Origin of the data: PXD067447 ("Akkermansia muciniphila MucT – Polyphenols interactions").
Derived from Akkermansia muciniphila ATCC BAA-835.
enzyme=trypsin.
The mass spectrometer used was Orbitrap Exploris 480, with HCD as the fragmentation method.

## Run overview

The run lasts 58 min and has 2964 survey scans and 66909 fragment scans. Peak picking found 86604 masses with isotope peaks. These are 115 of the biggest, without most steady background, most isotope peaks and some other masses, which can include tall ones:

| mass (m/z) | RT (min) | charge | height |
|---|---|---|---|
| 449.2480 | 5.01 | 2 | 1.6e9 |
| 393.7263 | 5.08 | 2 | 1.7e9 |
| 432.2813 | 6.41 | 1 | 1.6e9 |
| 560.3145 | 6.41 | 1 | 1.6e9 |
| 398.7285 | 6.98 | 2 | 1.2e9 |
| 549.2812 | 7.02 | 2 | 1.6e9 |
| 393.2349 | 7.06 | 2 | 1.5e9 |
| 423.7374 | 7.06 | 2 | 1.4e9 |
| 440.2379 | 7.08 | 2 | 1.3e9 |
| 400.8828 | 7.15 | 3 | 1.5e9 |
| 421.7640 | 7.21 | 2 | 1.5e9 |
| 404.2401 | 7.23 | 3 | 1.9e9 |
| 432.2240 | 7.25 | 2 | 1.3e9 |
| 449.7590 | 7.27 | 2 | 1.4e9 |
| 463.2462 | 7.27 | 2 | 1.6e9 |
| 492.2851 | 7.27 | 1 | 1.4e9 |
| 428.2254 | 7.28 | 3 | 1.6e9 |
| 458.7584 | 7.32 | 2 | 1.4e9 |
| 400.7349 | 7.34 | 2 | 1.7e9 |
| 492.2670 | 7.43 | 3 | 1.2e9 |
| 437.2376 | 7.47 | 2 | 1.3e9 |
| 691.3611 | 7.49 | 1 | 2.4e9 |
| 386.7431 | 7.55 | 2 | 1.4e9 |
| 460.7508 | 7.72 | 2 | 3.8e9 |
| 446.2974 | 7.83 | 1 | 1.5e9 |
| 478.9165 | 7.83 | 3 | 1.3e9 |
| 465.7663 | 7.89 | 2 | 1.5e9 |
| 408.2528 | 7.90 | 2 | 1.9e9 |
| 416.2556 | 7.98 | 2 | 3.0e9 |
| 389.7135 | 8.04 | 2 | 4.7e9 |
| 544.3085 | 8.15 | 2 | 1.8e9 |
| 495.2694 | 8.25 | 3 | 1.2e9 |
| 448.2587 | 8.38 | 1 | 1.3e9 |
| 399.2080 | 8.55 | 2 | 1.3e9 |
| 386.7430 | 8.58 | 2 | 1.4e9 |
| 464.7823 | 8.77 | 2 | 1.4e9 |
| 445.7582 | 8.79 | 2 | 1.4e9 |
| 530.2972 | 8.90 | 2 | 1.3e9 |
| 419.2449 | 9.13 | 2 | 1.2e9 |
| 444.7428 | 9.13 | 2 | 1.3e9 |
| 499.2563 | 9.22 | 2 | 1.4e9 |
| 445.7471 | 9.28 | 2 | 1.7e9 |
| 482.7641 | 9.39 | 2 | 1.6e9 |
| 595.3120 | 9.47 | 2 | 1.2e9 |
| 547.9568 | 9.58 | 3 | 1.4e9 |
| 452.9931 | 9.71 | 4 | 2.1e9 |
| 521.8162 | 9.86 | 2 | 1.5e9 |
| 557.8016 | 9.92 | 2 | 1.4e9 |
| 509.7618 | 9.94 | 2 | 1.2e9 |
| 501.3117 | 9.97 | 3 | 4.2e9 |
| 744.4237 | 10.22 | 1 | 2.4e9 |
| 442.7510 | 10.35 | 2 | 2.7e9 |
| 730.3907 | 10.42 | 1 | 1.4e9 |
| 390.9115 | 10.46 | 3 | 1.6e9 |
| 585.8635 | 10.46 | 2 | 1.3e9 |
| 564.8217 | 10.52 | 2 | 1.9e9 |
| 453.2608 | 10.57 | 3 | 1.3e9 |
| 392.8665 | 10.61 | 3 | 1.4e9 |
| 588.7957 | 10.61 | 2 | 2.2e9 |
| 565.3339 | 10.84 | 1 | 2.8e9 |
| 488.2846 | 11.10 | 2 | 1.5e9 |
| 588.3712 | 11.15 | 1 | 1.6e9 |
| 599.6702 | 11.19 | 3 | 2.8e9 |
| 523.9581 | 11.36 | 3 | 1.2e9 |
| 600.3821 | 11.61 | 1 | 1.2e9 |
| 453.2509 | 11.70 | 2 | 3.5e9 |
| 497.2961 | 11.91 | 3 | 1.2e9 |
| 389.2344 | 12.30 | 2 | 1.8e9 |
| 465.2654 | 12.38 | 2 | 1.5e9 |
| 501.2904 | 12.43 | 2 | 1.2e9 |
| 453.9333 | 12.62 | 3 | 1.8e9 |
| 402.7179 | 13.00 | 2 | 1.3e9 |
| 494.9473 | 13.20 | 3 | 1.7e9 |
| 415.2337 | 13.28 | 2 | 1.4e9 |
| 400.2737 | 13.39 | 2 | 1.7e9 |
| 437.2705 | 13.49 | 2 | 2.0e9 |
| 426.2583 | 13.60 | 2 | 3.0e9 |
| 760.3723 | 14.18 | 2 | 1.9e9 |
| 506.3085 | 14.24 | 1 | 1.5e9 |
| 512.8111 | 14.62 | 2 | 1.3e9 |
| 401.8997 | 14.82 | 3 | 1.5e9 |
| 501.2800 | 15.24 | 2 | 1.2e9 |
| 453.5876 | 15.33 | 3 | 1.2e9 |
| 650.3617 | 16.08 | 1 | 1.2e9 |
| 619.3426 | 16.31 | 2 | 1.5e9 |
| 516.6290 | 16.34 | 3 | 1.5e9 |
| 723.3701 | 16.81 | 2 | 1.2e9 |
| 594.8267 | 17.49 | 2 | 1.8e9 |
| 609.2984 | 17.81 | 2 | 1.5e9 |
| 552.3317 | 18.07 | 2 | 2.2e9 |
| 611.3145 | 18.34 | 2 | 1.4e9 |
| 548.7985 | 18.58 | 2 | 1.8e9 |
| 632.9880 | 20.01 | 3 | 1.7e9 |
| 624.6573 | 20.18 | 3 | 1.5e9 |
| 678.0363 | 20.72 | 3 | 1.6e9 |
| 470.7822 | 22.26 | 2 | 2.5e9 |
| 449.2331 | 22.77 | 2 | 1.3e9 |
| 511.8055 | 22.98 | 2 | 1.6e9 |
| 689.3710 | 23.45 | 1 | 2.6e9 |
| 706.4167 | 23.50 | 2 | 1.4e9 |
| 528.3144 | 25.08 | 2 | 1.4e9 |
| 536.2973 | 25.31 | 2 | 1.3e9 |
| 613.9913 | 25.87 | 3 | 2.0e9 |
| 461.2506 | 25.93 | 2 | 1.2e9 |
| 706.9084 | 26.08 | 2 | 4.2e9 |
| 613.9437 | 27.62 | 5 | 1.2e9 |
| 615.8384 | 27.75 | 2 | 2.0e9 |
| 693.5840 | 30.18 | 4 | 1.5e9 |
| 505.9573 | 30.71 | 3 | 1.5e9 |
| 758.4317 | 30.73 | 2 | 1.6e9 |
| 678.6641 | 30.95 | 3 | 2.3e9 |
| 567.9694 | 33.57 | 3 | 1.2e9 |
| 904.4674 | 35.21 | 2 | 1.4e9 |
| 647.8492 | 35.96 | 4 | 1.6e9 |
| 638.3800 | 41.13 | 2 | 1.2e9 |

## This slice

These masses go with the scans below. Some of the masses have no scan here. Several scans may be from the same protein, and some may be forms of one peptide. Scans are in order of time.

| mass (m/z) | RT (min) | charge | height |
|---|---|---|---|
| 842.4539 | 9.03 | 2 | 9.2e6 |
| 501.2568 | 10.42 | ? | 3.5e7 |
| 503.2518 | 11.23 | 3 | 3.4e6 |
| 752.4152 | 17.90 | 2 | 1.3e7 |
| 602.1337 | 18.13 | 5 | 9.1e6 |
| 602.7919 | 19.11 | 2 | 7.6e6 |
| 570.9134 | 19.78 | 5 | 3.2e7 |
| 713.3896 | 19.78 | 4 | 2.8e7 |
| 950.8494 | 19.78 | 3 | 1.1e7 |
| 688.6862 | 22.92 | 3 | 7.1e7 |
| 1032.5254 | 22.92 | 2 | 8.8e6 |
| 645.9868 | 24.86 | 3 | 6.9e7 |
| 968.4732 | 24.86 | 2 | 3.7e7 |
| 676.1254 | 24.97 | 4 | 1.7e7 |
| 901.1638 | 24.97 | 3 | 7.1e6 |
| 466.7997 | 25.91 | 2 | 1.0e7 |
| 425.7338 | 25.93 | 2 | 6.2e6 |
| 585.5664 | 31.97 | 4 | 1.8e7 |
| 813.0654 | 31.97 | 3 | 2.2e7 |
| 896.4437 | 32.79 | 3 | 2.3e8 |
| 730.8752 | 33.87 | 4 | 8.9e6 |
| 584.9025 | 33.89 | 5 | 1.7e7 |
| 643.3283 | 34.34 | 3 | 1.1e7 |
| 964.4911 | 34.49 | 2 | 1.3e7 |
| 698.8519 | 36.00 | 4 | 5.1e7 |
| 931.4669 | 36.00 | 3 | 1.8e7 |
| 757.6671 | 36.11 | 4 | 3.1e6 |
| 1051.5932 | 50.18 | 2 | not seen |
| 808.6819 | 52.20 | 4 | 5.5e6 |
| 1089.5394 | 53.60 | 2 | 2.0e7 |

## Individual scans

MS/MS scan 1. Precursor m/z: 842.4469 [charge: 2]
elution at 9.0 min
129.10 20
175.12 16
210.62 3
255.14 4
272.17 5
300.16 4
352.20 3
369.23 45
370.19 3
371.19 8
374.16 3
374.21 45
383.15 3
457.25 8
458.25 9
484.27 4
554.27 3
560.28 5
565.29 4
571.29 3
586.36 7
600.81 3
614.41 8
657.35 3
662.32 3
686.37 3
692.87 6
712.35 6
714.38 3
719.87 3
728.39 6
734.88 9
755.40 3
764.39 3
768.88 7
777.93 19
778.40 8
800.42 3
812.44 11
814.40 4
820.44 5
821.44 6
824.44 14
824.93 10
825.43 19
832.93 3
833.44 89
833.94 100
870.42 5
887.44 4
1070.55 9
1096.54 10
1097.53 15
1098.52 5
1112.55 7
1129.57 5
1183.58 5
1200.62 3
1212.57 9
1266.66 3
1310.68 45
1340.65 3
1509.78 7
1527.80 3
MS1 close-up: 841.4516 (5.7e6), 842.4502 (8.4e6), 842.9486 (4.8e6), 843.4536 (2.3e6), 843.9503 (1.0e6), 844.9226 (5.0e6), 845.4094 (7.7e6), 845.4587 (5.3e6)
Peptide call: EVAALAGGKGGGRADQAR
Posterior probability: 0.99
Competing matches: n/a
Source protein: Alanine--tRNA ligase (alaS, B2UKT4)
Peak labels: 175.12 y1, 374.21 y3, 560.28 y5, 887.44 y9, 1129.57 y12, 565.29 y12²⁺, 1200.62 y13, 600.81 y13²⁺, 657.35 y14²⁺, 692.87 y15²⁺, 728.39 y16²⁺, 777.93 y17²⁺, 300.16 b3, 371.19 b4, 484.27 b5, 1310.68 b15, 719.87 b16²⁺, 1509.78 b17, 755.40 b17²⁺, 870.42 y9-NH3, 1112.55 y12-NH3, 1183.58 y13-NH3, 833.44 precursor-H2O²⁺, 833.94 precursor-NH3²⁺

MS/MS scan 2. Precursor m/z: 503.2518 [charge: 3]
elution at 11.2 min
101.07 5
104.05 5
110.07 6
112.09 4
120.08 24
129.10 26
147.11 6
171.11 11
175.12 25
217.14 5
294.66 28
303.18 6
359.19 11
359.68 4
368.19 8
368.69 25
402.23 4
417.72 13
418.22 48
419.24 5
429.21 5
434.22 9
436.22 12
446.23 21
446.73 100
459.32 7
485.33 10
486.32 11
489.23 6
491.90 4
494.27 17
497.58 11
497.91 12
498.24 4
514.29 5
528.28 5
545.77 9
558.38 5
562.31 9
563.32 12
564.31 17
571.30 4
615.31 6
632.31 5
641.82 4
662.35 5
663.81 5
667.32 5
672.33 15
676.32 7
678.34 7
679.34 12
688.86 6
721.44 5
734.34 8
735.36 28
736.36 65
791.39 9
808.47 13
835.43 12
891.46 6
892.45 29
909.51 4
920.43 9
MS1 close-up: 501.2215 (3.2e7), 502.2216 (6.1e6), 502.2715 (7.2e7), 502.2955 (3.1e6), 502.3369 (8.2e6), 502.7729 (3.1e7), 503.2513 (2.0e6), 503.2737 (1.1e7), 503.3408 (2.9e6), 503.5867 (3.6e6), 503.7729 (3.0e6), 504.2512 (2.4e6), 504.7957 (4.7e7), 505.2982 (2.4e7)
Peptide call: FNRLMEEQRER
Posterior probability: 0.99
Competing matches: n/a
Source protein: Alanine--tRNA ligase (alaS, B2UKT4)
Peak labels: 175.12 y1, 294.66 y4²⁺, 359.19 y5²⁺, 489.23 y7²⁺, 545.77 y8²⁺, 418.22 b3, 662.35 b5, 791.39 b6, 920.43 b7, 667.32 b10²⁺, 571.30 y4-NH3, 615.31 y9-NH3²⁺, 672.33 y10-NH3²⁺, 497.58 precursor-NH3³⁺, 101.07 imm Q, 104.05 imm M, 112.09 imm R-NH3, 120.08 imm F, 497.91 precursor-NH3³⁺+i

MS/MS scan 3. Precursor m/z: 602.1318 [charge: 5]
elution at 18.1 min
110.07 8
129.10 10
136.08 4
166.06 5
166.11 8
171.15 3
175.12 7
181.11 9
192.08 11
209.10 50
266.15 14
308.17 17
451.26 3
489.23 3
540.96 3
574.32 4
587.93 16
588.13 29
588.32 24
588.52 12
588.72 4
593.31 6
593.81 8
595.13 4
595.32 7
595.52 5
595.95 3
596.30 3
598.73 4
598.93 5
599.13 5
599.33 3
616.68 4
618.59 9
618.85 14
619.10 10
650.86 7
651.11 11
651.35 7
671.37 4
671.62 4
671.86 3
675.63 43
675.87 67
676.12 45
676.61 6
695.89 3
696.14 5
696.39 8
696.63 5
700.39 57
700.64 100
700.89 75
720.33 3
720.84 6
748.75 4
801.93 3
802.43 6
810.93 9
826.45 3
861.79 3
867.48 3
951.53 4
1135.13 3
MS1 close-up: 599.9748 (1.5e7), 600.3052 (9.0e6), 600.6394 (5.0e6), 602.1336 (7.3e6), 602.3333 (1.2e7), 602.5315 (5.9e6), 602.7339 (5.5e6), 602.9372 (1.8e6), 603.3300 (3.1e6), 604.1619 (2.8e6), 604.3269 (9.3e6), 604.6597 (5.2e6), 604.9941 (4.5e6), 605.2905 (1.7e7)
Peptide call: AHVVEARPGLEVKPGDRVHLSIDAERR
Posterior probability: 0.90
Competing matches: n/a
Source protein: Alanine--tRNA ligase (alaS, B2UKT4)
Peak labels: 175.12 y1, 166.11 y2²⁺, 266.15 y4²⁺, 451.26 y11³⁺, 810.93 y14²⁺, 540.96 y14³⁺, 616.68 y16³⁺, 748.75 y20³⁺, 867.48 y23³⁺, 209.10 b2, 308.17 b3, 801.93 y14-H2O²⁺, 181.11 a2, 598.73 precursor-NH3⁵⁺, 110.07 imm H, 598.93 precursor-NH3⁵⁺+i, 599.13 precursor-NH3⁵⁺+2i, 599.33 precursor-NH3⁵⁺+3i

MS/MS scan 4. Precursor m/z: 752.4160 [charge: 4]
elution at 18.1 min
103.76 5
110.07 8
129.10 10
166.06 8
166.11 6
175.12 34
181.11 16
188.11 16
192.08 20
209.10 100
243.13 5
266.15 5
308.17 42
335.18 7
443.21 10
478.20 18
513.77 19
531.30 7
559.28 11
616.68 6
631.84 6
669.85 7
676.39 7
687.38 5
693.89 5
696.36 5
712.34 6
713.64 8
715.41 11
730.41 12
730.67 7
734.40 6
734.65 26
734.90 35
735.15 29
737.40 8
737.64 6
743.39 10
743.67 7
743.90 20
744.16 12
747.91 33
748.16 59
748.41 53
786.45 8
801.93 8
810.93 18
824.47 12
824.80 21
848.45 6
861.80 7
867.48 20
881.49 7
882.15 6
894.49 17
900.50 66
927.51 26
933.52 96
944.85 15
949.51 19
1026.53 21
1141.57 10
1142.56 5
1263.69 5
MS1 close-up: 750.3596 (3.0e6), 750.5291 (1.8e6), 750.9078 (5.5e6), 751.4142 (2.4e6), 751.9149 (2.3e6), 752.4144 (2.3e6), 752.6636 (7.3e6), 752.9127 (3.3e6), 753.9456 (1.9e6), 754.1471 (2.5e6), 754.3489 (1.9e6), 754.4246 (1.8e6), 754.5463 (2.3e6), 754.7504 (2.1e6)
Same neutral mass as scan 3, in a different charge state and at about the same time. Recurring here: that scan's b2, b3, y1, y2²⁺, y4²⁺, y14²⁺, y16³⁺ and y23³⁺.
Peptide call: AHVVEARPGLEVKPGDRVHLSIDAERR
Posterior probability: 0.90
Competing matches: n/a
Source protein: Alanine--tRNA ligase (alaS, B2UKT4)
Peak labels: 175.12 y1, 166.11 y2²⁺, 531.30 y4, 266.15 y4²⁺, 676.39 y11²⁺, 810.93 y14²⁺, 616.68 y16³⁺, 824.47 y22³⁺, 867.48 y23³⁺, 900.50 y24³⁺, 933.52 y25³⁺, 734.65 y26⁴⁺, 209.10 b2, 308.17 b3, 693.89 b13²⁺, 944.85 b26³⁺, 801.93 y14-H2O²⁺, 181.11 a2, 747.91 precursor-H2O⁴⁺, 748.16 precursor-NH3⁴⁺, 243.13 int(LE), 110.07 imm H, 734.90 y26⁴⁺+i, 735.15 y26⁴⁺+2i, 748.41 precursor-NH3⁴⁺+i

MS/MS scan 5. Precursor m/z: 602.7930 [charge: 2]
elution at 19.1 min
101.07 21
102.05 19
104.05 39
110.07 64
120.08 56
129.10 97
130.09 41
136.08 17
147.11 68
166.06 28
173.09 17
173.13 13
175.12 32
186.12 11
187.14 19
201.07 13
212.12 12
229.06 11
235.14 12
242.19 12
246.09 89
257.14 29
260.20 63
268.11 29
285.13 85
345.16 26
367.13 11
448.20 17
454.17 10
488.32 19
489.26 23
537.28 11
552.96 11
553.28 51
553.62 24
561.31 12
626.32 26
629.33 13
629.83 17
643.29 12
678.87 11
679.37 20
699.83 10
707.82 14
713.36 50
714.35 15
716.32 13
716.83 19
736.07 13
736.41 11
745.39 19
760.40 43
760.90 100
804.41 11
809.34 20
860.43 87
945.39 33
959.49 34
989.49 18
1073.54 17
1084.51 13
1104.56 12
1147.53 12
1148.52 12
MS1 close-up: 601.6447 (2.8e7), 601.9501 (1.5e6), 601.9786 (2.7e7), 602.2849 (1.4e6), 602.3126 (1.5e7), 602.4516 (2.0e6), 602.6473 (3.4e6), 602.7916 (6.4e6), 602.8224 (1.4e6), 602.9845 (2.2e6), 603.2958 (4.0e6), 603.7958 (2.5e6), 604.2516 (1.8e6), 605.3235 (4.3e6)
Peptide call: MNVFSHGGDLK
Posterior probability: 0.99
Competing matches: n/a
Source protein: Cobyric acid synthase (cobQ, B2UM57)
Peak labels: 147.11 y1, 260.20 y2, 489.26 y5, 626.32 y6, 713.36 y7, 860.43 y8, 959.49 y9, 1073.54 y10, 537.28 y10²⁺, 246.09 b2, 345.16 b3, 716.32 b6, 945.39 b9, 129.10 y1-H2O, 130.09 y1-NH3, 242.19 y2-H2O, 229.06 b2-NH3, 367.13 int(HGGD), 104.05 imm M, 110.07 imm H, 120.08 imm F

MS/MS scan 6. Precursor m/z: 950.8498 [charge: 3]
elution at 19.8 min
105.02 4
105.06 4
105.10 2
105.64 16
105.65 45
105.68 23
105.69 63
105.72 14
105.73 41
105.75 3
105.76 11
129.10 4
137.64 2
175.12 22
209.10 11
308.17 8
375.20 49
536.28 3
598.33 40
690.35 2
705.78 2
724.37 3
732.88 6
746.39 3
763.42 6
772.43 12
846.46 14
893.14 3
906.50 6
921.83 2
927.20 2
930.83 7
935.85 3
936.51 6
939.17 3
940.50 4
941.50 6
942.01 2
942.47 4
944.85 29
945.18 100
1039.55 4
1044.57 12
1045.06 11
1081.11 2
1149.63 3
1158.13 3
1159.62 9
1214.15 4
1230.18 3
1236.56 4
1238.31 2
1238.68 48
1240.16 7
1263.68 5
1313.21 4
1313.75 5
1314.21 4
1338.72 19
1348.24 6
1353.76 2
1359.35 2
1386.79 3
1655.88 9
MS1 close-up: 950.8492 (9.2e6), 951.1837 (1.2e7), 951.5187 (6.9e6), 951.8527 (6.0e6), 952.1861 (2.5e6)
Against scan 3, the neutral mass is about 156.10 Da lighter. The peaks in common include scan 3's b2, b3 and y1. Moved by the same mass, divided by the ion's charge: that scan's y14²⁺ to 732.88 (y13²⁺ here).
Peptide call: AHVVEARPGLEVKPGDRVHLSIDAER
Posterior probability: 0.90
Competing matches: n/a
Source protein: Alanine--tRNA ligase (alaS, B2UKT4)
Peak labels: 175.12 y1, 375.20 y3, 690.35 y6, 940.50 y8, 1039.55 y9, 598.33 y10²⁺, 732.88 y13²⁺, 846.46 y15²⁺, 1044.57 y19²⁺, 1158.13 y21²⁺, 209.10 b2, 308.17 b3, 536.28 b5, 763.42 b7, 1159.62 b11, 1386.79 b13, 1655.88 b16, 906.50 b17²⁺, 1081.11 b20²⁺, 1238.68 b23²⁺, 1338.72 b25²⁺, 724.37 y13-NH3²⁺, 1149.63 y21-NH3²⁺, 1214.15 y22-NH3²⁺, 1263.68 y23-NH3²⁺, 1313.21 y24-NH3²⁺, 746.39 b7-NH3, 1230.18 b23-NH3²⁺, 944.85 precursor-H2O³⁺, 945.18 precursor-NH3³⁺

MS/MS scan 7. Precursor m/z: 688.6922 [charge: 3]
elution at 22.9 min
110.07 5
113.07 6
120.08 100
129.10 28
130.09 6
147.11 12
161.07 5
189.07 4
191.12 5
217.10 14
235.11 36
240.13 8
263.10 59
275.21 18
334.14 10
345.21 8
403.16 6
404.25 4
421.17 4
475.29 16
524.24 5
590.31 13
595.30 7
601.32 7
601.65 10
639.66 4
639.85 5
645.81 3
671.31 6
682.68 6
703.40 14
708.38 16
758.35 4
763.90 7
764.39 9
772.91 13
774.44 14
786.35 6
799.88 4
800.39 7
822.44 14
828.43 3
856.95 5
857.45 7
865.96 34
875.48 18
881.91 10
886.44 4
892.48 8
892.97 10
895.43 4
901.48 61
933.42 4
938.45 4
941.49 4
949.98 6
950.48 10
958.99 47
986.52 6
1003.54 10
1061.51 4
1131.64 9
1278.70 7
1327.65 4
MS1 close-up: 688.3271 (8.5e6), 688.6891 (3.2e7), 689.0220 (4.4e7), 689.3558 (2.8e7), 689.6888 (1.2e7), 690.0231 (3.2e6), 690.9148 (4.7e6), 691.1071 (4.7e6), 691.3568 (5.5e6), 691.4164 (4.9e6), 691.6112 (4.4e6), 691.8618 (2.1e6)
Peptide call: FDASVEHFKQTALDAEKK
Posterior probability: 0.90
Competing matches: n/a
Source protein: Alanine--tRNA ligase (alaS, B2UKT4)
Peak labels: 147.11 y1, 275.21 y2, 404.25 y3, 475.29 y4, 590.31 y5, 703.40 y6, 774.44 y7, 875.48 y8, 1003.54 y9, 1131.64 y10, 1278.70 y11, 639.85 y11²⁺, 708.38 y12²⁺, 772.91 y13²⁺, 822.44 y14²⁺, 865.96 y15²⁺, 901.48 y16²⁺, 601.32 y16³⁺, 958.99 y17²⁺, 639.66 y17³⁺, 263.10 b2, 334.14 b3, 421.17 b4, 786.35 b7, 933.42 b8, 1061.51 b9, 645.81 b11²⁺, 895.43 b16²⁺, 129.10 y1-H2O, 130.09 y1-NH3, 986.52 y9-NH3, 763.90 y13-H2O²⁺, 764.39 y13-NH3²⁺, 856.95 y15-H2O²⁺, 857.45 y15-NH3²⁺, 892.48 y16-H2O²⁺, 892.97 y16-NH3²⁺, 949.98 y17-H2O²⁺, 403.16 b4-H2O, 235.11 a2, 758.35 a7, 682.68 precursor-H2O³⁺, 110.07 imm H, 120.08 imm F, 601.65 y16³⁺+i, 950.48 y17-H2O²⁺+i

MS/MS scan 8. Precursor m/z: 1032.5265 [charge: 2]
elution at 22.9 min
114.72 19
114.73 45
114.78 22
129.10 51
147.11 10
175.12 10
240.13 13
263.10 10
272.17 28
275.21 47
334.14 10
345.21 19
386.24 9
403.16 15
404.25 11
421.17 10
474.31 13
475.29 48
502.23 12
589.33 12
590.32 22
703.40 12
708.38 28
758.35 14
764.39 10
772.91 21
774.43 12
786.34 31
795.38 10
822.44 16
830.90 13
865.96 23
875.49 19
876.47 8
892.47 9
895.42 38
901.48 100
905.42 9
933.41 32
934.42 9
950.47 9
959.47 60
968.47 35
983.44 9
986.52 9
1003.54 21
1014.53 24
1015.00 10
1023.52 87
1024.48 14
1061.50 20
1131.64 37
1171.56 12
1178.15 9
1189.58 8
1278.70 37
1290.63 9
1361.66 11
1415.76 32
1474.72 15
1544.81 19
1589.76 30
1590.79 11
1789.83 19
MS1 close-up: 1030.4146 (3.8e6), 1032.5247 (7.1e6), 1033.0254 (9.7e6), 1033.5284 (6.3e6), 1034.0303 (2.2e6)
Same neutral mass as scan 7, at another charge and at about the same time. Shared peaks include scan 7's y9, y10, y11, y12²⁺, y13²⁺, y14²⁺, y15²⁺ and y16²⁺.
Peptide call: FDASVEHFKQTALDAEKK
Posterior probability: 0.99
Competing matches: n/a
Source protein: Alanine--tRNA ligase (alaS, B2UKT4)
Peak labels: 147.11 y1, 275.21 y2, 404.25 y3, 475.29 y4, 590.32 y5, 703.40 y6, 774.43 y7, 875.49 y8, 1003.54 y9, 1131.64 y10, 1278.70 y11, 1415.76 y12, 708.38 y12²⁺, 1544.81 y13, 772.91 y13²⁺, 822.44 y14²⁺, 865.96 y15²⁺, 901.48 y16²⁺, 263.10 b2, 334.14 b3, 421.17 b4, 786.34 b7, 933.41 b8, 1061.50 b9, 1189.58 b10, 1361.66 b12, 1474.72 b13, 1589.76 b14, 795.38 b14²⁺, 830.90 b15²⁺, 1789.83 b16, 895.42 b16²⁺, 959.47 b17²⁺, 129.10 y1-H2O, 386.24 y3-H2O, 986.52 y9-NH3, 764.39 y13-NH3²⁺, 892.47 y16-H2O²⁺, 403.16 b4-H2O, 502.23 b5-H2O, 1171.56 b10-H2O, 950.47 b17-H2O²⁺, 758.35 a7, 905.42 a8, 1023.52 precursor-H2O²⁺

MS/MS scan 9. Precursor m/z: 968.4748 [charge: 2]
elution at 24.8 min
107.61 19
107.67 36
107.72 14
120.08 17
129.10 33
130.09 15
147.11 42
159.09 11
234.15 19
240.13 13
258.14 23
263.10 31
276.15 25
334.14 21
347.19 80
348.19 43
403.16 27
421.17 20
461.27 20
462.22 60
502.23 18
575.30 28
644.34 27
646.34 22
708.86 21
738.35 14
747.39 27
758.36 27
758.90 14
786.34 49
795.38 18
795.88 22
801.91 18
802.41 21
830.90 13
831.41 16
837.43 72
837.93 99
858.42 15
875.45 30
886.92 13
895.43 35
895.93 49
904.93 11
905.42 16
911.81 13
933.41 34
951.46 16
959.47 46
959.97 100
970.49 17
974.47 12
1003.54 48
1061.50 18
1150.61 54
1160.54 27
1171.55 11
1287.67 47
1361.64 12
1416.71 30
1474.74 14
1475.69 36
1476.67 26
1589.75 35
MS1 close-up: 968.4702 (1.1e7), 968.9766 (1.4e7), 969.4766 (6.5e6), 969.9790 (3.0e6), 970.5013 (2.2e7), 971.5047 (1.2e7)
Compared with scan 8, the neutral mass is about 128.10 Da lighter. Shared peaks include that scan's b8, b9, b12, b13, b14, b14²⁺, b15²⁺ and y1. Shifted by that mass: that scan's y3 to 276.15 (y2 here), y4 to 347.19 (y3 here), y5 to 462.22 (y4 here), y6 to 575.30 (y5 here), y7 to 646.34 (y6 here).
Peptide call: FDASVEHFKQTALDAEK
Posterior probability: 0.99
Competing matches: n/a
Source protein: Alanine--tRNA ligase (alaS, B2UKT4)
Peak labels: 147.11 y1, 276.15 y2, 347.19 y3, 462.22 y4, 575.30 y5, 646.34 y6, 747.39 y7, 875.45 y8, 1003.54 y9, 1150.61 y10, 1287.67 y11, 644.34 y11²⁺, 1416.71 y12, 708.86 y12²⁺, 801.91 y14²⁺, 837.43 y15²⁺, 263.10 b2, 334.14 b3, 421.17 b4, 786.34 b7, 933.41 b8, 1061.50 b9, 1361.64 b12, 1474.74 b13, 1589.75 b14, 795.38 b14²⁺, 830.90 b15²⁺, 129.10 y1-H2O, 130.09 y1-NH3, 258.14 y2-H2O, 858.42 y8-NH3, 403.16 b4-H2O, 502.23 b5-H2O, 1171.55 b10-H2O, 905.42 a8, 959.47 precursor-H2O²⁺, 959.97 precursor-NH3²⁺, 120.08 imm F, 795.88 b14²⁺+i, 802.41 y14²⁺+i, 831.41 b15²⁺+i, 837.93 y15²⁺+i

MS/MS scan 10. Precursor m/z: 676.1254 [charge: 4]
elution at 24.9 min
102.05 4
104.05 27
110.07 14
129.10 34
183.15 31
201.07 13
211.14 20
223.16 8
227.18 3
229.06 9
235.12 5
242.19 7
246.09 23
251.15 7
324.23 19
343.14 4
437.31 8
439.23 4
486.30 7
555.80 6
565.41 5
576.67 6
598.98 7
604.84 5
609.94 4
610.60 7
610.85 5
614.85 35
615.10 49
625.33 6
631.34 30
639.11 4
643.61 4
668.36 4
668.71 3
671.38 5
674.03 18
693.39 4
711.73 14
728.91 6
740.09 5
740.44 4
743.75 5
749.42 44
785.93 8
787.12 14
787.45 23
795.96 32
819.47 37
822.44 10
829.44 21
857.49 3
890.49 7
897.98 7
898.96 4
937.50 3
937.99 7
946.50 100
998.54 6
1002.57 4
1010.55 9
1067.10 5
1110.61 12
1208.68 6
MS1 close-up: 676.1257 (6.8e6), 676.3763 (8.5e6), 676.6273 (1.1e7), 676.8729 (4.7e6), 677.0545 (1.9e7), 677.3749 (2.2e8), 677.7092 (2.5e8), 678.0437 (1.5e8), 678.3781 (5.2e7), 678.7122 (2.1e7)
Peptide call: MNPILLKPHSNTGSQVIVMGRPVGR
Posterior probability: 0.90
Competing matches: n/a
Source protein: Cobyric acid synthase (cobQ, B2UM57)
Peak labels: 728.91 y14²⁺, 785.93 y15²⁺, 829.44 y16²⁺, 897.98 y17²⁺, 598.98 y17³⁺, 946.50 y18²⁺, 631.34 y18³⁺, 1010.55 y19²⁺, 674.03 y19³⁺, 1067.10 y20²⁺, 711.73 y20³⁺, 749.42 y21³⁺, 787.12 y22³⁺, 819.47 y23³⁺, 614.85 y23⁴⁺, 857.49 y24³⁺, 246.09 b2, 343.14 b3, 937.50 y18-H2O²⁺, 937.99 y18-NH3²⁺, 229.06 b2-NH3, 183.15 int(PI-CO), 211.14 int(PI), 227.18 int(IL), 235.12 int(PH), 242.19 int(LK), 324.23 int(PIL), 437.31 int(PILL), 565.41 int(PILLK), 104.05 imm M, 110.07 imm H, 615.10 y23⁴⁺+i, 787.45 y22³⁺+i

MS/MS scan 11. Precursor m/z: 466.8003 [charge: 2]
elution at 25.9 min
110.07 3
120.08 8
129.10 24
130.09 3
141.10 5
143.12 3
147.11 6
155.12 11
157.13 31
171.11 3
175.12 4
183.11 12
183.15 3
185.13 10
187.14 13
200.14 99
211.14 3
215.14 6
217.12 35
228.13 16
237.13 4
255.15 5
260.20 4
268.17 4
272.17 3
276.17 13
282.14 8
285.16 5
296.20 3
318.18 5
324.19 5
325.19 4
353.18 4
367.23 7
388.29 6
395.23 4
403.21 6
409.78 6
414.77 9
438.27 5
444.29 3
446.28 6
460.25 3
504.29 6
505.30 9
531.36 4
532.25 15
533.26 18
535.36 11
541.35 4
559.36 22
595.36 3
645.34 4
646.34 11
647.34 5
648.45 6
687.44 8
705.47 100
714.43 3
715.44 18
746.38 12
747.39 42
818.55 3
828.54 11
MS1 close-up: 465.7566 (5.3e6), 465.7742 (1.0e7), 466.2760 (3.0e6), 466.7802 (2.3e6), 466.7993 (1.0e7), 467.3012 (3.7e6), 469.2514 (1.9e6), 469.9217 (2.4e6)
Peptide call: NIGLFKIK
Posterior probability: 0.99
Competing matches: n/a
Source protein: Alanine--tRNA ligase (alaS, B2UKT4)
Peak labels: 147.11 y1, 260.20 y2, 388.29 y3, 535.36 y4, 648.45 y5, 705.47 y6, 818.55 y7, 409.78 y7²⁺, 228.13 b2, 285.16 b3, 129.10 y1-H2O, 130.09 y1-NH3, 200.14 a2, 318.18 int(GLF), 446.28 int(GLFK), 120.08 imm F
Apparently also in the isolation window: AITIEMPR, charge 2, m/z 465.76; its peaks: 175.12 y1, 185.13 b2, 272.17 y2, 403.21 y3, 532.25 y4, 645.34 y5, 746.38 y6

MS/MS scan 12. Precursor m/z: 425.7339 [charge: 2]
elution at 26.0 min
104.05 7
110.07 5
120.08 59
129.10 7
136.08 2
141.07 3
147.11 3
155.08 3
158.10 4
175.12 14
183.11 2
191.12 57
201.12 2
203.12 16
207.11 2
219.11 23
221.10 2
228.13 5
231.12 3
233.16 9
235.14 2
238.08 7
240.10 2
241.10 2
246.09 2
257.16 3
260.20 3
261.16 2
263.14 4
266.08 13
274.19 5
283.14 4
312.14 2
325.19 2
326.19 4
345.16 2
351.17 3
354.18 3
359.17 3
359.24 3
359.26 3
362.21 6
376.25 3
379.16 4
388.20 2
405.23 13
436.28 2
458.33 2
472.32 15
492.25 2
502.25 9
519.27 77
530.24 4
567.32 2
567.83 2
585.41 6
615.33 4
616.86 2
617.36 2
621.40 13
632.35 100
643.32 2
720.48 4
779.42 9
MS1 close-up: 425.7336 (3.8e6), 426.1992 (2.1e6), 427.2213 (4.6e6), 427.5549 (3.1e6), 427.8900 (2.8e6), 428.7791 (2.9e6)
Peptide call: AFINMVR
Posterior probability: 0.99
Competing matches: n/a
Source protein: Cobyric acid synthase (cobQ, B2UM57)
Peak labels: 175.12 y1, 274.19 y2, 405.23 y3, 519.27 y4, 632.35 y5, 779.42 y6, 219.11 b2, 257.16 y2-NH3, 388.20 y3-NH3, 502.25 y4-NH3, 615.33 y5-NH3, 191.12 a2, 203.12 int(MV-CO), 228.13 int(IN), 231.12 int(MV), 233.16 int(FI-CO), 246.09 int(NM), 261.16 int(FI), 345.16 int(NMV), 359.17 int(INM), 104.05 imm M, 120.08 imm F

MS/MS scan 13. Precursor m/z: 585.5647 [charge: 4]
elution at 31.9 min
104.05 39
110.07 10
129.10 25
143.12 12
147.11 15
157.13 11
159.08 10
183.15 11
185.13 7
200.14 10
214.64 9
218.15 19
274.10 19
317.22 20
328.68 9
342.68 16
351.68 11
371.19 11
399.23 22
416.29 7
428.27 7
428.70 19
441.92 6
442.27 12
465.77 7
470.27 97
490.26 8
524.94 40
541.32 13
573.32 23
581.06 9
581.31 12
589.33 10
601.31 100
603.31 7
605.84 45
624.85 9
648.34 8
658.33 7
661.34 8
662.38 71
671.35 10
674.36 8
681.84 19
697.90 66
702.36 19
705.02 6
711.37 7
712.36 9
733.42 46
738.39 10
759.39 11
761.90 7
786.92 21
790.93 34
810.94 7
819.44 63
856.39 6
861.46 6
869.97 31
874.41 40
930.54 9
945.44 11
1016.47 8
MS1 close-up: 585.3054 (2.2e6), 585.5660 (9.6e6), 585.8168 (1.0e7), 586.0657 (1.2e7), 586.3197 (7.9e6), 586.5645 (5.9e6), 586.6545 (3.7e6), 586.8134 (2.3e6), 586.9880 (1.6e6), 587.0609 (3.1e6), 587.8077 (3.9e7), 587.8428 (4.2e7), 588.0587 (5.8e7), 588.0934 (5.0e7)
Peptide call: RIEAMTGDAALEMIRQHVVAK
Posterior probability: 0.99
Competing matches: n/a
Source protein: Alanine--tRNA ligase (alaS, B2UKT4)
Peak labels: 147.11 y1, 218.15 y2, 317.22 y3, 416.29 y4, 541.32 y9²⁺, 605.84 y10²⁺, 662.38 y11²⁺, 441.92 y11³⁺, 697.90 y12²⁺, 733.42 y13²⁺, 790.93 y14²⁺, 819.44 y15²⁺, 869.97 y16²⁺, 399.23 b3, 470.27 b4, 601.31 b5, 702.36 b6, 351.68 b6²⁺, 759.39 b7, 874.41 b8, 945.44 b9, 1016.47 b10, 129.10 y1-H2O, 200.14 y2-H2O, 342.68 b6-H2O²⁺, 371.19 b7-H2O²⁺, 856.39 b8-H2O, 428.70 b8-H2O²⁺, 442.27 a4, 573.32 a5, 581.06 precursor-H2O⁴⁺, 581.31 precursor-NH3⁴⁺, 157.13 int(AL-CO), 159.08 int(TG), 185.13 int(AL), 274.10 int(TGD), 104.05 imm M, 110.07 imm H

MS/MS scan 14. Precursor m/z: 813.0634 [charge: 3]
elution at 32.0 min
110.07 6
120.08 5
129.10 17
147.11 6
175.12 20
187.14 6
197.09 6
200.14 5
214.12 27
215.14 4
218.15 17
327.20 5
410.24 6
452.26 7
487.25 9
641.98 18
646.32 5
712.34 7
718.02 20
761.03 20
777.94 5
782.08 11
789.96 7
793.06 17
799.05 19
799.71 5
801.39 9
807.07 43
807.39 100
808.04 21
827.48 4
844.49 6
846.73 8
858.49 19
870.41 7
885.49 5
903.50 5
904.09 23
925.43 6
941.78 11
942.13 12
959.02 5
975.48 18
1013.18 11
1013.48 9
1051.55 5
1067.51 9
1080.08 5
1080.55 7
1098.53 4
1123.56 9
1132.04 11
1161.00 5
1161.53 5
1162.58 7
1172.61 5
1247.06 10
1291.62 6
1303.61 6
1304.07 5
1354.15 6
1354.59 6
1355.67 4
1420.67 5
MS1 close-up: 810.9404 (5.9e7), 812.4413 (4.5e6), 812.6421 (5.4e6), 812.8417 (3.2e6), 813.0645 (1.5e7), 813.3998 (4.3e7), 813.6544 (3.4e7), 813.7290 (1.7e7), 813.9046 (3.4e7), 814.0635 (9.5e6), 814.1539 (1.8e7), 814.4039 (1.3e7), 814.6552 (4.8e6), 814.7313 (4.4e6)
Peptide call: GLDIDMERFNRLMEEQRER
Posterior probability: 0.60
Competing matches: n/a
Source protein: Alanine--tRNA ligase (alaS, B2UKT4), if the peptide is right
Peak labels: 175.12 y1, 718.02 y16³⁺, 925.43 b15²⁺, 1067.51 b17²⁺, 1132.04 b18²⁺, 807.07 precursor-H2O³⁺, 807.39 precursor-NH3³⁺, 120.08 imm F
Apparently also in the isolation window: VNLTITAGPERDTSFEVEEGSDFRIPGDAK, charge 4, m/z 813.40; its peaks: 147.11 y1, 214.12 b2, 218.15 y2, 327.20 b3, 487.25 y5, 903.50 y8, 1162.58 y11, 1291.62 y12, 1420.67 y13

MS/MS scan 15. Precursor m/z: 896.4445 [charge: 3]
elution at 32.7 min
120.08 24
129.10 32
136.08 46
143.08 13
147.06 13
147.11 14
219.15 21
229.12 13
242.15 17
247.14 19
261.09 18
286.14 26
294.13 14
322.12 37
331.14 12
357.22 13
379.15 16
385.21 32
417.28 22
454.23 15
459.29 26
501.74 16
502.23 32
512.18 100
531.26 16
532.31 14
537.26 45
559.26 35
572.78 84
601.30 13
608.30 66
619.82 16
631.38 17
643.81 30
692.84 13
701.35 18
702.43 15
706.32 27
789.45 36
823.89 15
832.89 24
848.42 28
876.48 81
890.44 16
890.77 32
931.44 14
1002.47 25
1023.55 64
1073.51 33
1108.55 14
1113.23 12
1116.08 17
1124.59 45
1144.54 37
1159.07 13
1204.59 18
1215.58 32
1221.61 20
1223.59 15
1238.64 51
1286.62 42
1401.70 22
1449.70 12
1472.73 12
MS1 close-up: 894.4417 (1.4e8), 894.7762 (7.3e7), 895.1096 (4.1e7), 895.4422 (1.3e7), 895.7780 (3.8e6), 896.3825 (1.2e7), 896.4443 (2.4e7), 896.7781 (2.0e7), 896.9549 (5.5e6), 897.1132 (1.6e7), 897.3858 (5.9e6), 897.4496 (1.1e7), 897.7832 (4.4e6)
Peptide call: no peptide assigned

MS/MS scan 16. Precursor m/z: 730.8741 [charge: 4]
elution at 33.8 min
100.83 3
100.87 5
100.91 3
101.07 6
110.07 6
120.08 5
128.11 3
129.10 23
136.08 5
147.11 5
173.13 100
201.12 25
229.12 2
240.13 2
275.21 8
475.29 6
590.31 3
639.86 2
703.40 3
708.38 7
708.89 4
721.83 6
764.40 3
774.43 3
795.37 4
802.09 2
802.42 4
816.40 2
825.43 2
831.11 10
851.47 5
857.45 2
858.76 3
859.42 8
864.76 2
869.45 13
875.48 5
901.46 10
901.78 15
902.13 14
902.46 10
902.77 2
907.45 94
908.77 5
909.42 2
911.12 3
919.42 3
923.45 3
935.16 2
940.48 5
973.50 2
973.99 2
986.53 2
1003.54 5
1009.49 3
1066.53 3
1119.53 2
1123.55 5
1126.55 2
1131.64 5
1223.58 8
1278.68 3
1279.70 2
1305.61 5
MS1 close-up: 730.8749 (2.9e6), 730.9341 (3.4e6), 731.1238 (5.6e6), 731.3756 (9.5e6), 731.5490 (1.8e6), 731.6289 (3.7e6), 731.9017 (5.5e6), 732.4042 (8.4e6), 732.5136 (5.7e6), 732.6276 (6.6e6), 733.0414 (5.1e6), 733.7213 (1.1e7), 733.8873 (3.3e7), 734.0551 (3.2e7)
Relative to scan 7, this peptide measures about 856.41 Da heavier. Shared peaks include that scan's y7, y8, y9, y10, y11, y11²⁺, y12²⁺ and y16²⁺. Shifted by that mass: that scan's b2 to 1119.53 (b10 here).
Peptide call: TVNDSLARFDASVEHFKQTALDAEKK
Posterior probability: 0.99
Competing matches: n/a
Source protein: Alanine--tRNA ligase (alaS, B2UKT4)
Peak labels: 147.11 y1, 275.21 y2, 475.29 y4, 590.31 y5, 703.40 y6, 774.43 y7, 875.48 y8, 1003.54 y9, 1131.64 y10, 1278.68 y11, 639.86 y11²⁺, 708.38 y12²⁺, 901.46 y16²⁺, 764.40 y20³⁺, 802.09 y21³⁺, 831.11 y22³⁺, 869.45 y23³⁺, 907.45 y24³⁺, 940.48 y25³⁺, 201.12 b2, 857.45 b8, 1119.53 b10, 1223.58 b22²⁺, 129.10 y1-H2O, 986.53 y9-NH3, 173.13 a2, 229.12 int(VE), 101.07 imm Q, 110.07 imm H, 120.08 imm F, 802.42 y21³⁺+i

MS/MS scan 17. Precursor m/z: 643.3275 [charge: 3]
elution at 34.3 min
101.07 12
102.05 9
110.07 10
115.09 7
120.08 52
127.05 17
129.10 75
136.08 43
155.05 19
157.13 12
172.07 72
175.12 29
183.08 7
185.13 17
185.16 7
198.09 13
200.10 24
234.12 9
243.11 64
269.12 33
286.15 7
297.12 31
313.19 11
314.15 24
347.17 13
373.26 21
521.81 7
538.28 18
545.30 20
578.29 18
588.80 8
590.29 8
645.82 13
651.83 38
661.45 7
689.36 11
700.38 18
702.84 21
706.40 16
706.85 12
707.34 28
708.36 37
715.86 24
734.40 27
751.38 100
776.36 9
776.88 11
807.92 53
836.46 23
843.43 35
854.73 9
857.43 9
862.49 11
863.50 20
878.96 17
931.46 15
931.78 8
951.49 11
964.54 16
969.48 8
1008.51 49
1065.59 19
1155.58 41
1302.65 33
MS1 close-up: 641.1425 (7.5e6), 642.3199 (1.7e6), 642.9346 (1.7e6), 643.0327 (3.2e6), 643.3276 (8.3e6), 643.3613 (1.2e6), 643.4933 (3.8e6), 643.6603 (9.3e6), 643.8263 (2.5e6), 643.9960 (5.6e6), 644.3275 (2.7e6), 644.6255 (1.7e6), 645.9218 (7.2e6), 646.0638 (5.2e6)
Peptide call: GNAAIAQFFGDKYGDVVR
Posterior probability: 0.99
Competing matches: n/a
Source protein: Alanine--tRNA ligase (alaS, B2UKT4)
Peak labels: 175.12 y1, 373.26 y3, 545.30 y5, 708.36 y6, 836.46 y7, 951.49 y8, 1008.51 y9, 1155.58 y10, 578.29 y10²⁺, 1302.65 y11, 651.83 y11²⁺, 715.86 y12²⁺, 751.38 y13²⁺, 807.92 y14²⁺, 843.43 y15²⁺, 878.96 y16²⁺, 172.07 b2, 243.11 b3, 314.15 b4, 706.85 y12-H2O²⁺, 707.34 y12-NH3²⁺, 155.05 b2-NH3, 297.12 b4-NH3, 286.15 a4, 157.13 int(AI-CO), 185.13 int(AI), 200.10 int(AQ), 313.19 int(IAQ), 347.17 int(AQF), 101.07 imm Q, 120.08 imm F, 136.08 imm Y

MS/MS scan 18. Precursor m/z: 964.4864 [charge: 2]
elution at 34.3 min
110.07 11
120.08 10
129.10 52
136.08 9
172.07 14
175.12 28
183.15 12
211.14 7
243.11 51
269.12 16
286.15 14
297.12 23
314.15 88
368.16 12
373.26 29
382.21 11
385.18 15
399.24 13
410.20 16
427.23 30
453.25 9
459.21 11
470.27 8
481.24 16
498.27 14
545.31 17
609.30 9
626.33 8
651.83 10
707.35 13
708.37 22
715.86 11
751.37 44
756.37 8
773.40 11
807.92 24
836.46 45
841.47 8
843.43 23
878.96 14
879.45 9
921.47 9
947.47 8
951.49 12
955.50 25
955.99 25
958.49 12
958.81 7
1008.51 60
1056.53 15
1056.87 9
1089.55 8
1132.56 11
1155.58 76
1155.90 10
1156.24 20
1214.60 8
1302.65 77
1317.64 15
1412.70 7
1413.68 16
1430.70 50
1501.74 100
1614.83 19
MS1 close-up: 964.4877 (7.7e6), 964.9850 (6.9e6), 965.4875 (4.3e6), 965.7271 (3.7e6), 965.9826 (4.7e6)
The same neutral mass as scan 17, in a different charge state and at about the same time. Shared peaks include that scan's y10, y11, y11²⁺, y12²⁺, y13²⁺, y14²⁺, y15²⁺ and y16²⁺.
Peptide call: GNAAIAQFFGDKYGDVVR
Posterior probability: 0.99
Competing matches: n/a
Source protein: Alanine--tRNA ligase (alaS, B2UKT4)
Peak labels: 175.12 y1, 373.26 y3, 545.31 y5, 708.37 y6, 836.46 y7, 951.49 y8, 1008.51 y9, 1155.58 y10, 1302.65 y11, 651.83 y11²⁺, 1430.70 y12, 715.86 y12²⁺, 1501.74 y13, 751.37 y13²⁺, 1614.83 y14, 807.92 y14²⁺, 843.43 y15²⁺, 878.96 y16²⁺, 172.07 b2, 243.11 b3, 314.15 b4, 427.23 b5, 498.27 b6, 626.33 b7, 773.40 b8, 470.27 y4-H2O, 1412.70 y12-H2O, 1413.68 y12-NH3, 707.35 y12-NH3²⁺, 297.12 b4-NH3, 410.20 b5-NH3, 481.24 b6-NH3, 609.30 b7-NH3, 756.37 b8-NH3, 286.15 a4, 399.24 a5, 120.08 imm F, 136.08 imm Y

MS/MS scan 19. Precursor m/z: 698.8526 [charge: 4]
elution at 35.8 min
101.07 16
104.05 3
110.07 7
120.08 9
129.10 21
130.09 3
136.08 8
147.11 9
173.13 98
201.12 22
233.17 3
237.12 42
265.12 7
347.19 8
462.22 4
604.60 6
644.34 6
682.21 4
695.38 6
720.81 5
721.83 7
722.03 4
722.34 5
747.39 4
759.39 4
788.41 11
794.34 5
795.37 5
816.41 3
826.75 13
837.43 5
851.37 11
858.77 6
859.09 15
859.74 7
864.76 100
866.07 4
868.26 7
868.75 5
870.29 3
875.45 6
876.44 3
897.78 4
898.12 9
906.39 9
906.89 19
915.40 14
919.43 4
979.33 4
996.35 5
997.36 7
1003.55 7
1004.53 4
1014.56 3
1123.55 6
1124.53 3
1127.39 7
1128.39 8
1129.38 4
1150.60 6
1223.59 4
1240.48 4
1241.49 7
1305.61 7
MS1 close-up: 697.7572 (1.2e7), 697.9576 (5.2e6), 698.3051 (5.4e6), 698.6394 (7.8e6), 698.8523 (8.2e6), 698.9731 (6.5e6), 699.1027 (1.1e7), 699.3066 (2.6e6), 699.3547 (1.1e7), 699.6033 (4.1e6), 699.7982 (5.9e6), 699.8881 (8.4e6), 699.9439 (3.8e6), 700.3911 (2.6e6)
Against scan 16, this peptide measures about 128.09 Da lighter. Recurring here: that scan's b2, b22²⁺ and y1. Moved by the same mass: scan 16's y4 to 347.19 (y3 here), y5 to 462.22 (y4 here), y8 to 747.39 (y7 here), y9 to 875.45 (y8 here), y10 to 1003.55 (y9 here).
Peptide call: TVNDSLARFDASVEHFKQTALDAEK
Posterior probability: 0.99
Competing matches: n/a
Source protein: Alanine--tRNA ligase (alaS, B2UKT4)
Peak labels: 147.11 y1, 347.19 y3, 462.22 y4, 747.39 y7, 875.45 y8, 1003.55 y9, 1150.60 y10, 644.34 y11²⁺, 837.43 y15²⁺, 759.39 y20³⁺, 788.41 y21³⁺, 826.75 y22³⁺, 864.76 y23³⁺, 897.78 y24³⁺, 201.12 b2, 1004.53 b9, 1223.59 b22²⁺, 129.10 y1-H2O, 130.09 y1-NH3, 173.13 a2, 101.07 imm Q, 110.07 imm H, 120.08 imm F

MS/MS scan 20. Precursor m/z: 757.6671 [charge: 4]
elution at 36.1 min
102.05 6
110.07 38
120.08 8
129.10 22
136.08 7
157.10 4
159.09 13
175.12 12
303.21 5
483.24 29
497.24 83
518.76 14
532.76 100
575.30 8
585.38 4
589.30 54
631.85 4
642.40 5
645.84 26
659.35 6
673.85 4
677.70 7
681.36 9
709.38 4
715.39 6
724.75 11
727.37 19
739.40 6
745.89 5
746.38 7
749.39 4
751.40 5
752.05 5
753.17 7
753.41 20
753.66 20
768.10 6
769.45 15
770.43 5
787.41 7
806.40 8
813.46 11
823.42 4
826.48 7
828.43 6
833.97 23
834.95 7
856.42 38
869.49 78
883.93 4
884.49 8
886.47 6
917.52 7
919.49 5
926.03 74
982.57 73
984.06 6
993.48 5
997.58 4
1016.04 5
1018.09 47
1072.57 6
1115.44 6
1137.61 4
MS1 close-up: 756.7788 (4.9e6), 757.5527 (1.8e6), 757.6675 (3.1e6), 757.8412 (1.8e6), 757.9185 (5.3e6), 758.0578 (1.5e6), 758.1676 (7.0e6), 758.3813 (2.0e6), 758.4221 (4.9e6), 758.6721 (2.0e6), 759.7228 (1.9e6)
Peptide call: SGVRTPEEHALLAEALRAELAGNGPSIIR
Posterior probability: 0.99
Competing matches: n/a
Source protein: Cobyric acid synthase (cobQ, B2UM57)
Peak labels: 175.12 y1, 585.38 y5, 642.40 y6, 813.46 y8, 884.49 y9, 997.58 y10, 769.45 y15²⁺, 833.97 y16²⁺, 869.49 y17²⁺, 926.03 y18²⁺, 982.57 y19²⁺, 1018.09 y20²⁺, 724.75 y21³⁺, 727.37 b7, 856.42 b8, 993.48 b9, 497.24 b9²⁺, 532.76 b10²⁺, 589.30 b11²⁺, 645.84 b12²⁺, 681.36 b13²⁺, 745.89 b14²⁺, 1016.04 b19²⁺, 677.70 b19³⁺, 1072.57 b20²⁺, 715.39 b20³⁺, 739.40 y7-NH3, 917.52 y18-NH3²⁺, 753.17 precursor-H2O⁴⁺, 753.41 precursor-NH3⁴⁺, 129.10 int(GV-CO), 157.10 int(GV), 102.05 imm E, 110.07 imm H, 753.66 precursor-NH3⁴⁺+i

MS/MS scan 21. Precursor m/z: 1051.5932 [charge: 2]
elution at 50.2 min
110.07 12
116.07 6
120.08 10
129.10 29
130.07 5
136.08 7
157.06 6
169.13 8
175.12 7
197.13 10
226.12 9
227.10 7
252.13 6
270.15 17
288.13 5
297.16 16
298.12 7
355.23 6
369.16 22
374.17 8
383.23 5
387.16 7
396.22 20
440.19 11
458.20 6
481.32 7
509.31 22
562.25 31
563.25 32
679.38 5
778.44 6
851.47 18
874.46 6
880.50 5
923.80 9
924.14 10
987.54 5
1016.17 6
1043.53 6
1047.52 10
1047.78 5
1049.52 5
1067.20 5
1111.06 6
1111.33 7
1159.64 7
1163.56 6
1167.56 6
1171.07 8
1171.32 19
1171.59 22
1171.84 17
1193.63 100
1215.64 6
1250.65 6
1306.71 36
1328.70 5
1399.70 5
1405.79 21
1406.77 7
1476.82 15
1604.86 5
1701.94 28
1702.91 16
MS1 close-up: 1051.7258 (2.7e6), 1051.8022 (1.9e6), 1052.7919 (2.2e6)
Peptide call: LSSLPGAAVLPSEANFLLFR
Posterior probability: 0.90
Competing matches: n/a
Source protein: Cobyric acid synthase (cobQ, B2UM57)
Peak labels: 175.12 y1, 880.50 y7, 1193.63 y10, 1306.71 y11, 1405.79 y12, 1476.82 y13, 1604.86 y15, 1701.94 y16, 851.47 y16²⁺, 270.15 b3-H2O, 383.23 b4-H2O, 679.38 b8-H2O, 778.44 b9-H2O, 226.12 int(PGA), 297.16 int(PGAA), 355.23 int(AAVL), 396.22 int(PGAAV), 509.31 int(PGAAVL), 120.08 imm F

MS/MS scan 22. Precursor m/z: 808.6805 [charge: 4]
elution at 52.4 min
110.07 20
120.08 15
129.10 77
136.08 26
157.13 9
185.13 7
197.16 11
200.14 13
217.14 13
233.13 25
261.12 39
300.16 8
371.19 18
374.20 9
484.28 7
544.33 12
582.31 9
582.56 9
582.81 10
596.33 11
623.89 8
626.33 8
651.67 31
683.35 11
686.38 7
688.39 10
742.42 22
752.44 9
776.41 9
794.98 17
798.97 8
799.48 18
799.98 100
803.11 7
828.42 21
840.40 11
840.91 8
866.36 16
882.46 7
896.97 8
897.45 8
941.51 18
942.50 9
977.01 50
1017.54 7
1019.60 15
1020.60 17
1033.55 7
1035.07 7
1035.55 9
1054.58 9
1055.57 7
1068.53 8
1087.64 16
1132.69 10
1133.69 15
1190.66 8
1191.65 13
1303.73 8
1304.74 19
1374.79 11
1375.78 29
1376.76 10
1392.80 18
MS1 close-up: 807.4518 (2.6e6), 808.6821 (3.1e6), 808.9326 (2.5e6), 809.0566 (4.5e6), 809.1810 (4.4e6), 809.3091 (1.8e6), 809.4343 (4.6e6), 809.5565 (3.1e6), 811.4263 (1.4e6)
Peptide call: unassigned

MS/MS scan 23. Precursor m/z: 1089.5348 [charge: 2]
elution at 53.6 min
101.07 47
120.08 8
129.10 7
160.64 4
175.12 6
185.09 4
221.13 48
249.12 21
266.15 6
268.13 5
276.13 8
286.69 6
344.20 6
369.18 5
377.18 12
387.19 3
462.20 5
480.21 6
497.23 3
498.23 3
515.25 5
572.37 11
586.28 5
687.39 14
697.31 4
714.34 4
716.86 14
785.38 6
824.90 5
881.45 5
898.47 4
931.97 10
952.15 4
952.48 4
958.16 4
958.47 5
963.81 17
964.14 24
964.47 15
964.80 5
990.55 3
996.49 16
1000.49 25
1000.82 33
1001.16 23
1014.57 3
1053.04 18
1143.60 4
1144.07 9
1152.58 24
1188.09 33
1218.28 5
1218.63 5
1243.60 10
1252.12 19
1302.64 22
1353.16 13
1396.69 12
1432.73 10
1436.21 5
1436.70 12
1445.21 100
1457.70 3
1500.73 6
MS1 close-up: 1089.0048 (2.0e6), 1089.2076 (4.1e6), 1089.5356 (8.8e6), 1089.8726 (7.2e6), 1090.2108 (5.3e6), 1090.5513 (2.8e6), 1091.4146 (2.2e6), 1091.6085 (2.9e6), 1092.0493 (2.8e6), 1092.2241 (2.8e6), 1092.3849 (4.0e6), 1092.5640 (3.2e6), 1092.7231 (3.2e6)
Peptide call: TFSFMNEVQPVLDRHCVR
Posterior probability: 0.60
Competing matches: n/a
Source protein: Formylglycine-generating sulfatase enzyme (AMLFYP55_02557, A0A6N2TGY9), if the peptide is right
Peak labels: 175.12 y1, 785.38 y6, 898.47 y7, 249.12 b2, 497.23 y4-NH3, 881.45 y7-NH3, 1432.73 y12-H2O, 221.13 a2, 101.07 imm Q, 120.08 imm F

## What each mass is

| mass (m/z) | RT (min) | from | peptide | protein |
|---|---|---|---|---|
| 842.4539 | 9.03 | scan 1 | EVAALAGGKGGGRADQAR | alaS |
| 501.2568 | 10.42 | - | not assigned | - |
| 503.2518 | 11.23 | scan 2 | FNRLMEEQRER | alaS |
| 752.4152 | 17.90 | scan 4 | AHVVEARPGLEVKPGDRVHLSIDAERR | alaS |
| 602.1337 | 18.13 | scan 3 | AHVVEARPGLEVKPGDRVHLSIDAERR | alaS |
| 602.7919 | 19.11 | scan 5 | MNVFSHGGDLK | cobQ |
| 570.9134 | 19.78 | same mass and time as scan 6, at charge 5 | AHVVEARPGLEVKPGDRVHLSIDAER | alaS |
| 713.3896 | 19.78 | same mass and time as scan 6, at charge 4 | AHVVEARPGLEVKPGDRVHLSIDAER | alaS |
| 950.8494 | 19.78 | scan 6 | AHVVEARPGLEVKPGDRVHLSIDAER | alaS |
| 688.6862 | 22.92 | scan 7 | FDASVEHFKQTALDAEKK | alaS |
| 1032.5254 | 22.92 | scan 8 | FDASVEHFKQTALDAEKK | alaS |
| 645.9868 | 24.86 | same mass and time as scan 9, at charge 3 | FDASVEHFKQTALDAEK | alaS |
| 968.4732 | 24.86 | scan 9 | FDASVEHFKQTALDAEK | alaS |
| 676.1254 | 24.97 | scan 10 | MNPILLKPHSNTGSQVIVMGRPVGR | cobQ |
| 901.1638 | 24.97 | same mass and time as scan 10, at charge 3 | MNPILLKPHSNTGSQVIVMGRPVGR | cobQ |
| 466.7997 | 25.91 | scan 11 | NIGLFKIK | alaS |
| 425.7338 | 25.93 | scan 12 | AFINMVR | cobQ |
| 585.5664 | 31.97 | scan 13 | RIEAMTGDAALEMIRQHVVAK | alaS |
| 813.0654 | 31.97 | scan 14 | GLDIDMERFNRLMEEQRER (uncertain) | alaS, if the peptide is right |
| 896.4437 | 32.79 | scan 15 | not assigned | - |
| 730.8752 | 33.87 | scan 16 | TVNDSLARFDASVEHFKQTALDAEKK | alaS |
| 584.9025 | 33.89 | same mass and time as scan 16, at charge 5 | TVNDSLARFDASVEHFKQTALDAEKK | alaS |
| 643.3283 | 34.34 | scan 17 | GNAAIAQFFGDKYGDVVR | alaS |
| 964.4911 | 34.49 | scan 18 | GNAAIAQFFGDKYGDVVR | alaS |
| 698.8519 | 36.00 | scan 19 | TVNDSLARFDASVEHFKQTALDAEK | alaS |
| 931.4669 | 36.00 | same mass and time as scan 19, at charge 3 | TVNDSLARFDASVEHFKQTALDAEK | alaS |
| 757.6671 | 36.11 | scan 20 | SGVRTPEEHALLAEALRAELAGNGPSIIR | cobQ |
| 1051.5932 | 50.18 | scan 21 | LSSLPGAAVLPSEANFLLFR | cobQ |
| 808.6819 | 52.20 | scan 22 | not assigned | - |
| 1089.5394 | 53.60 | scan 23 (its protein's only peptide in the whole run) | TFSFMNEVQPVLDRHCVR (uncertain) | Formylglycine-generating sulfatase enzyme (A0A6N2TGY9), if the peptide is right (rests on one peptide) |

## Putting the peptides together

- Scans 1, 2, 3, 4, 6, 7, 8, 9, 11, 13, 16, 17, 18 and 19: 11 peptides of Alanine--tRNA ligase (alaS, B2UKT4). These scans cover residues 455-465, 553-579, 659-676, 705-712, 723-743, 790-815 and 903-920 of its 942 residues. Scan 14 may belong here too.
- Scans 5, 10, 12, 20 and 21: 5 peptides of Cobyric acid synthase (cobQ, B2UM57). These scans cover residues 1-11, 280-299, 336-364, 440-464 and 807-813 of its 858 residues.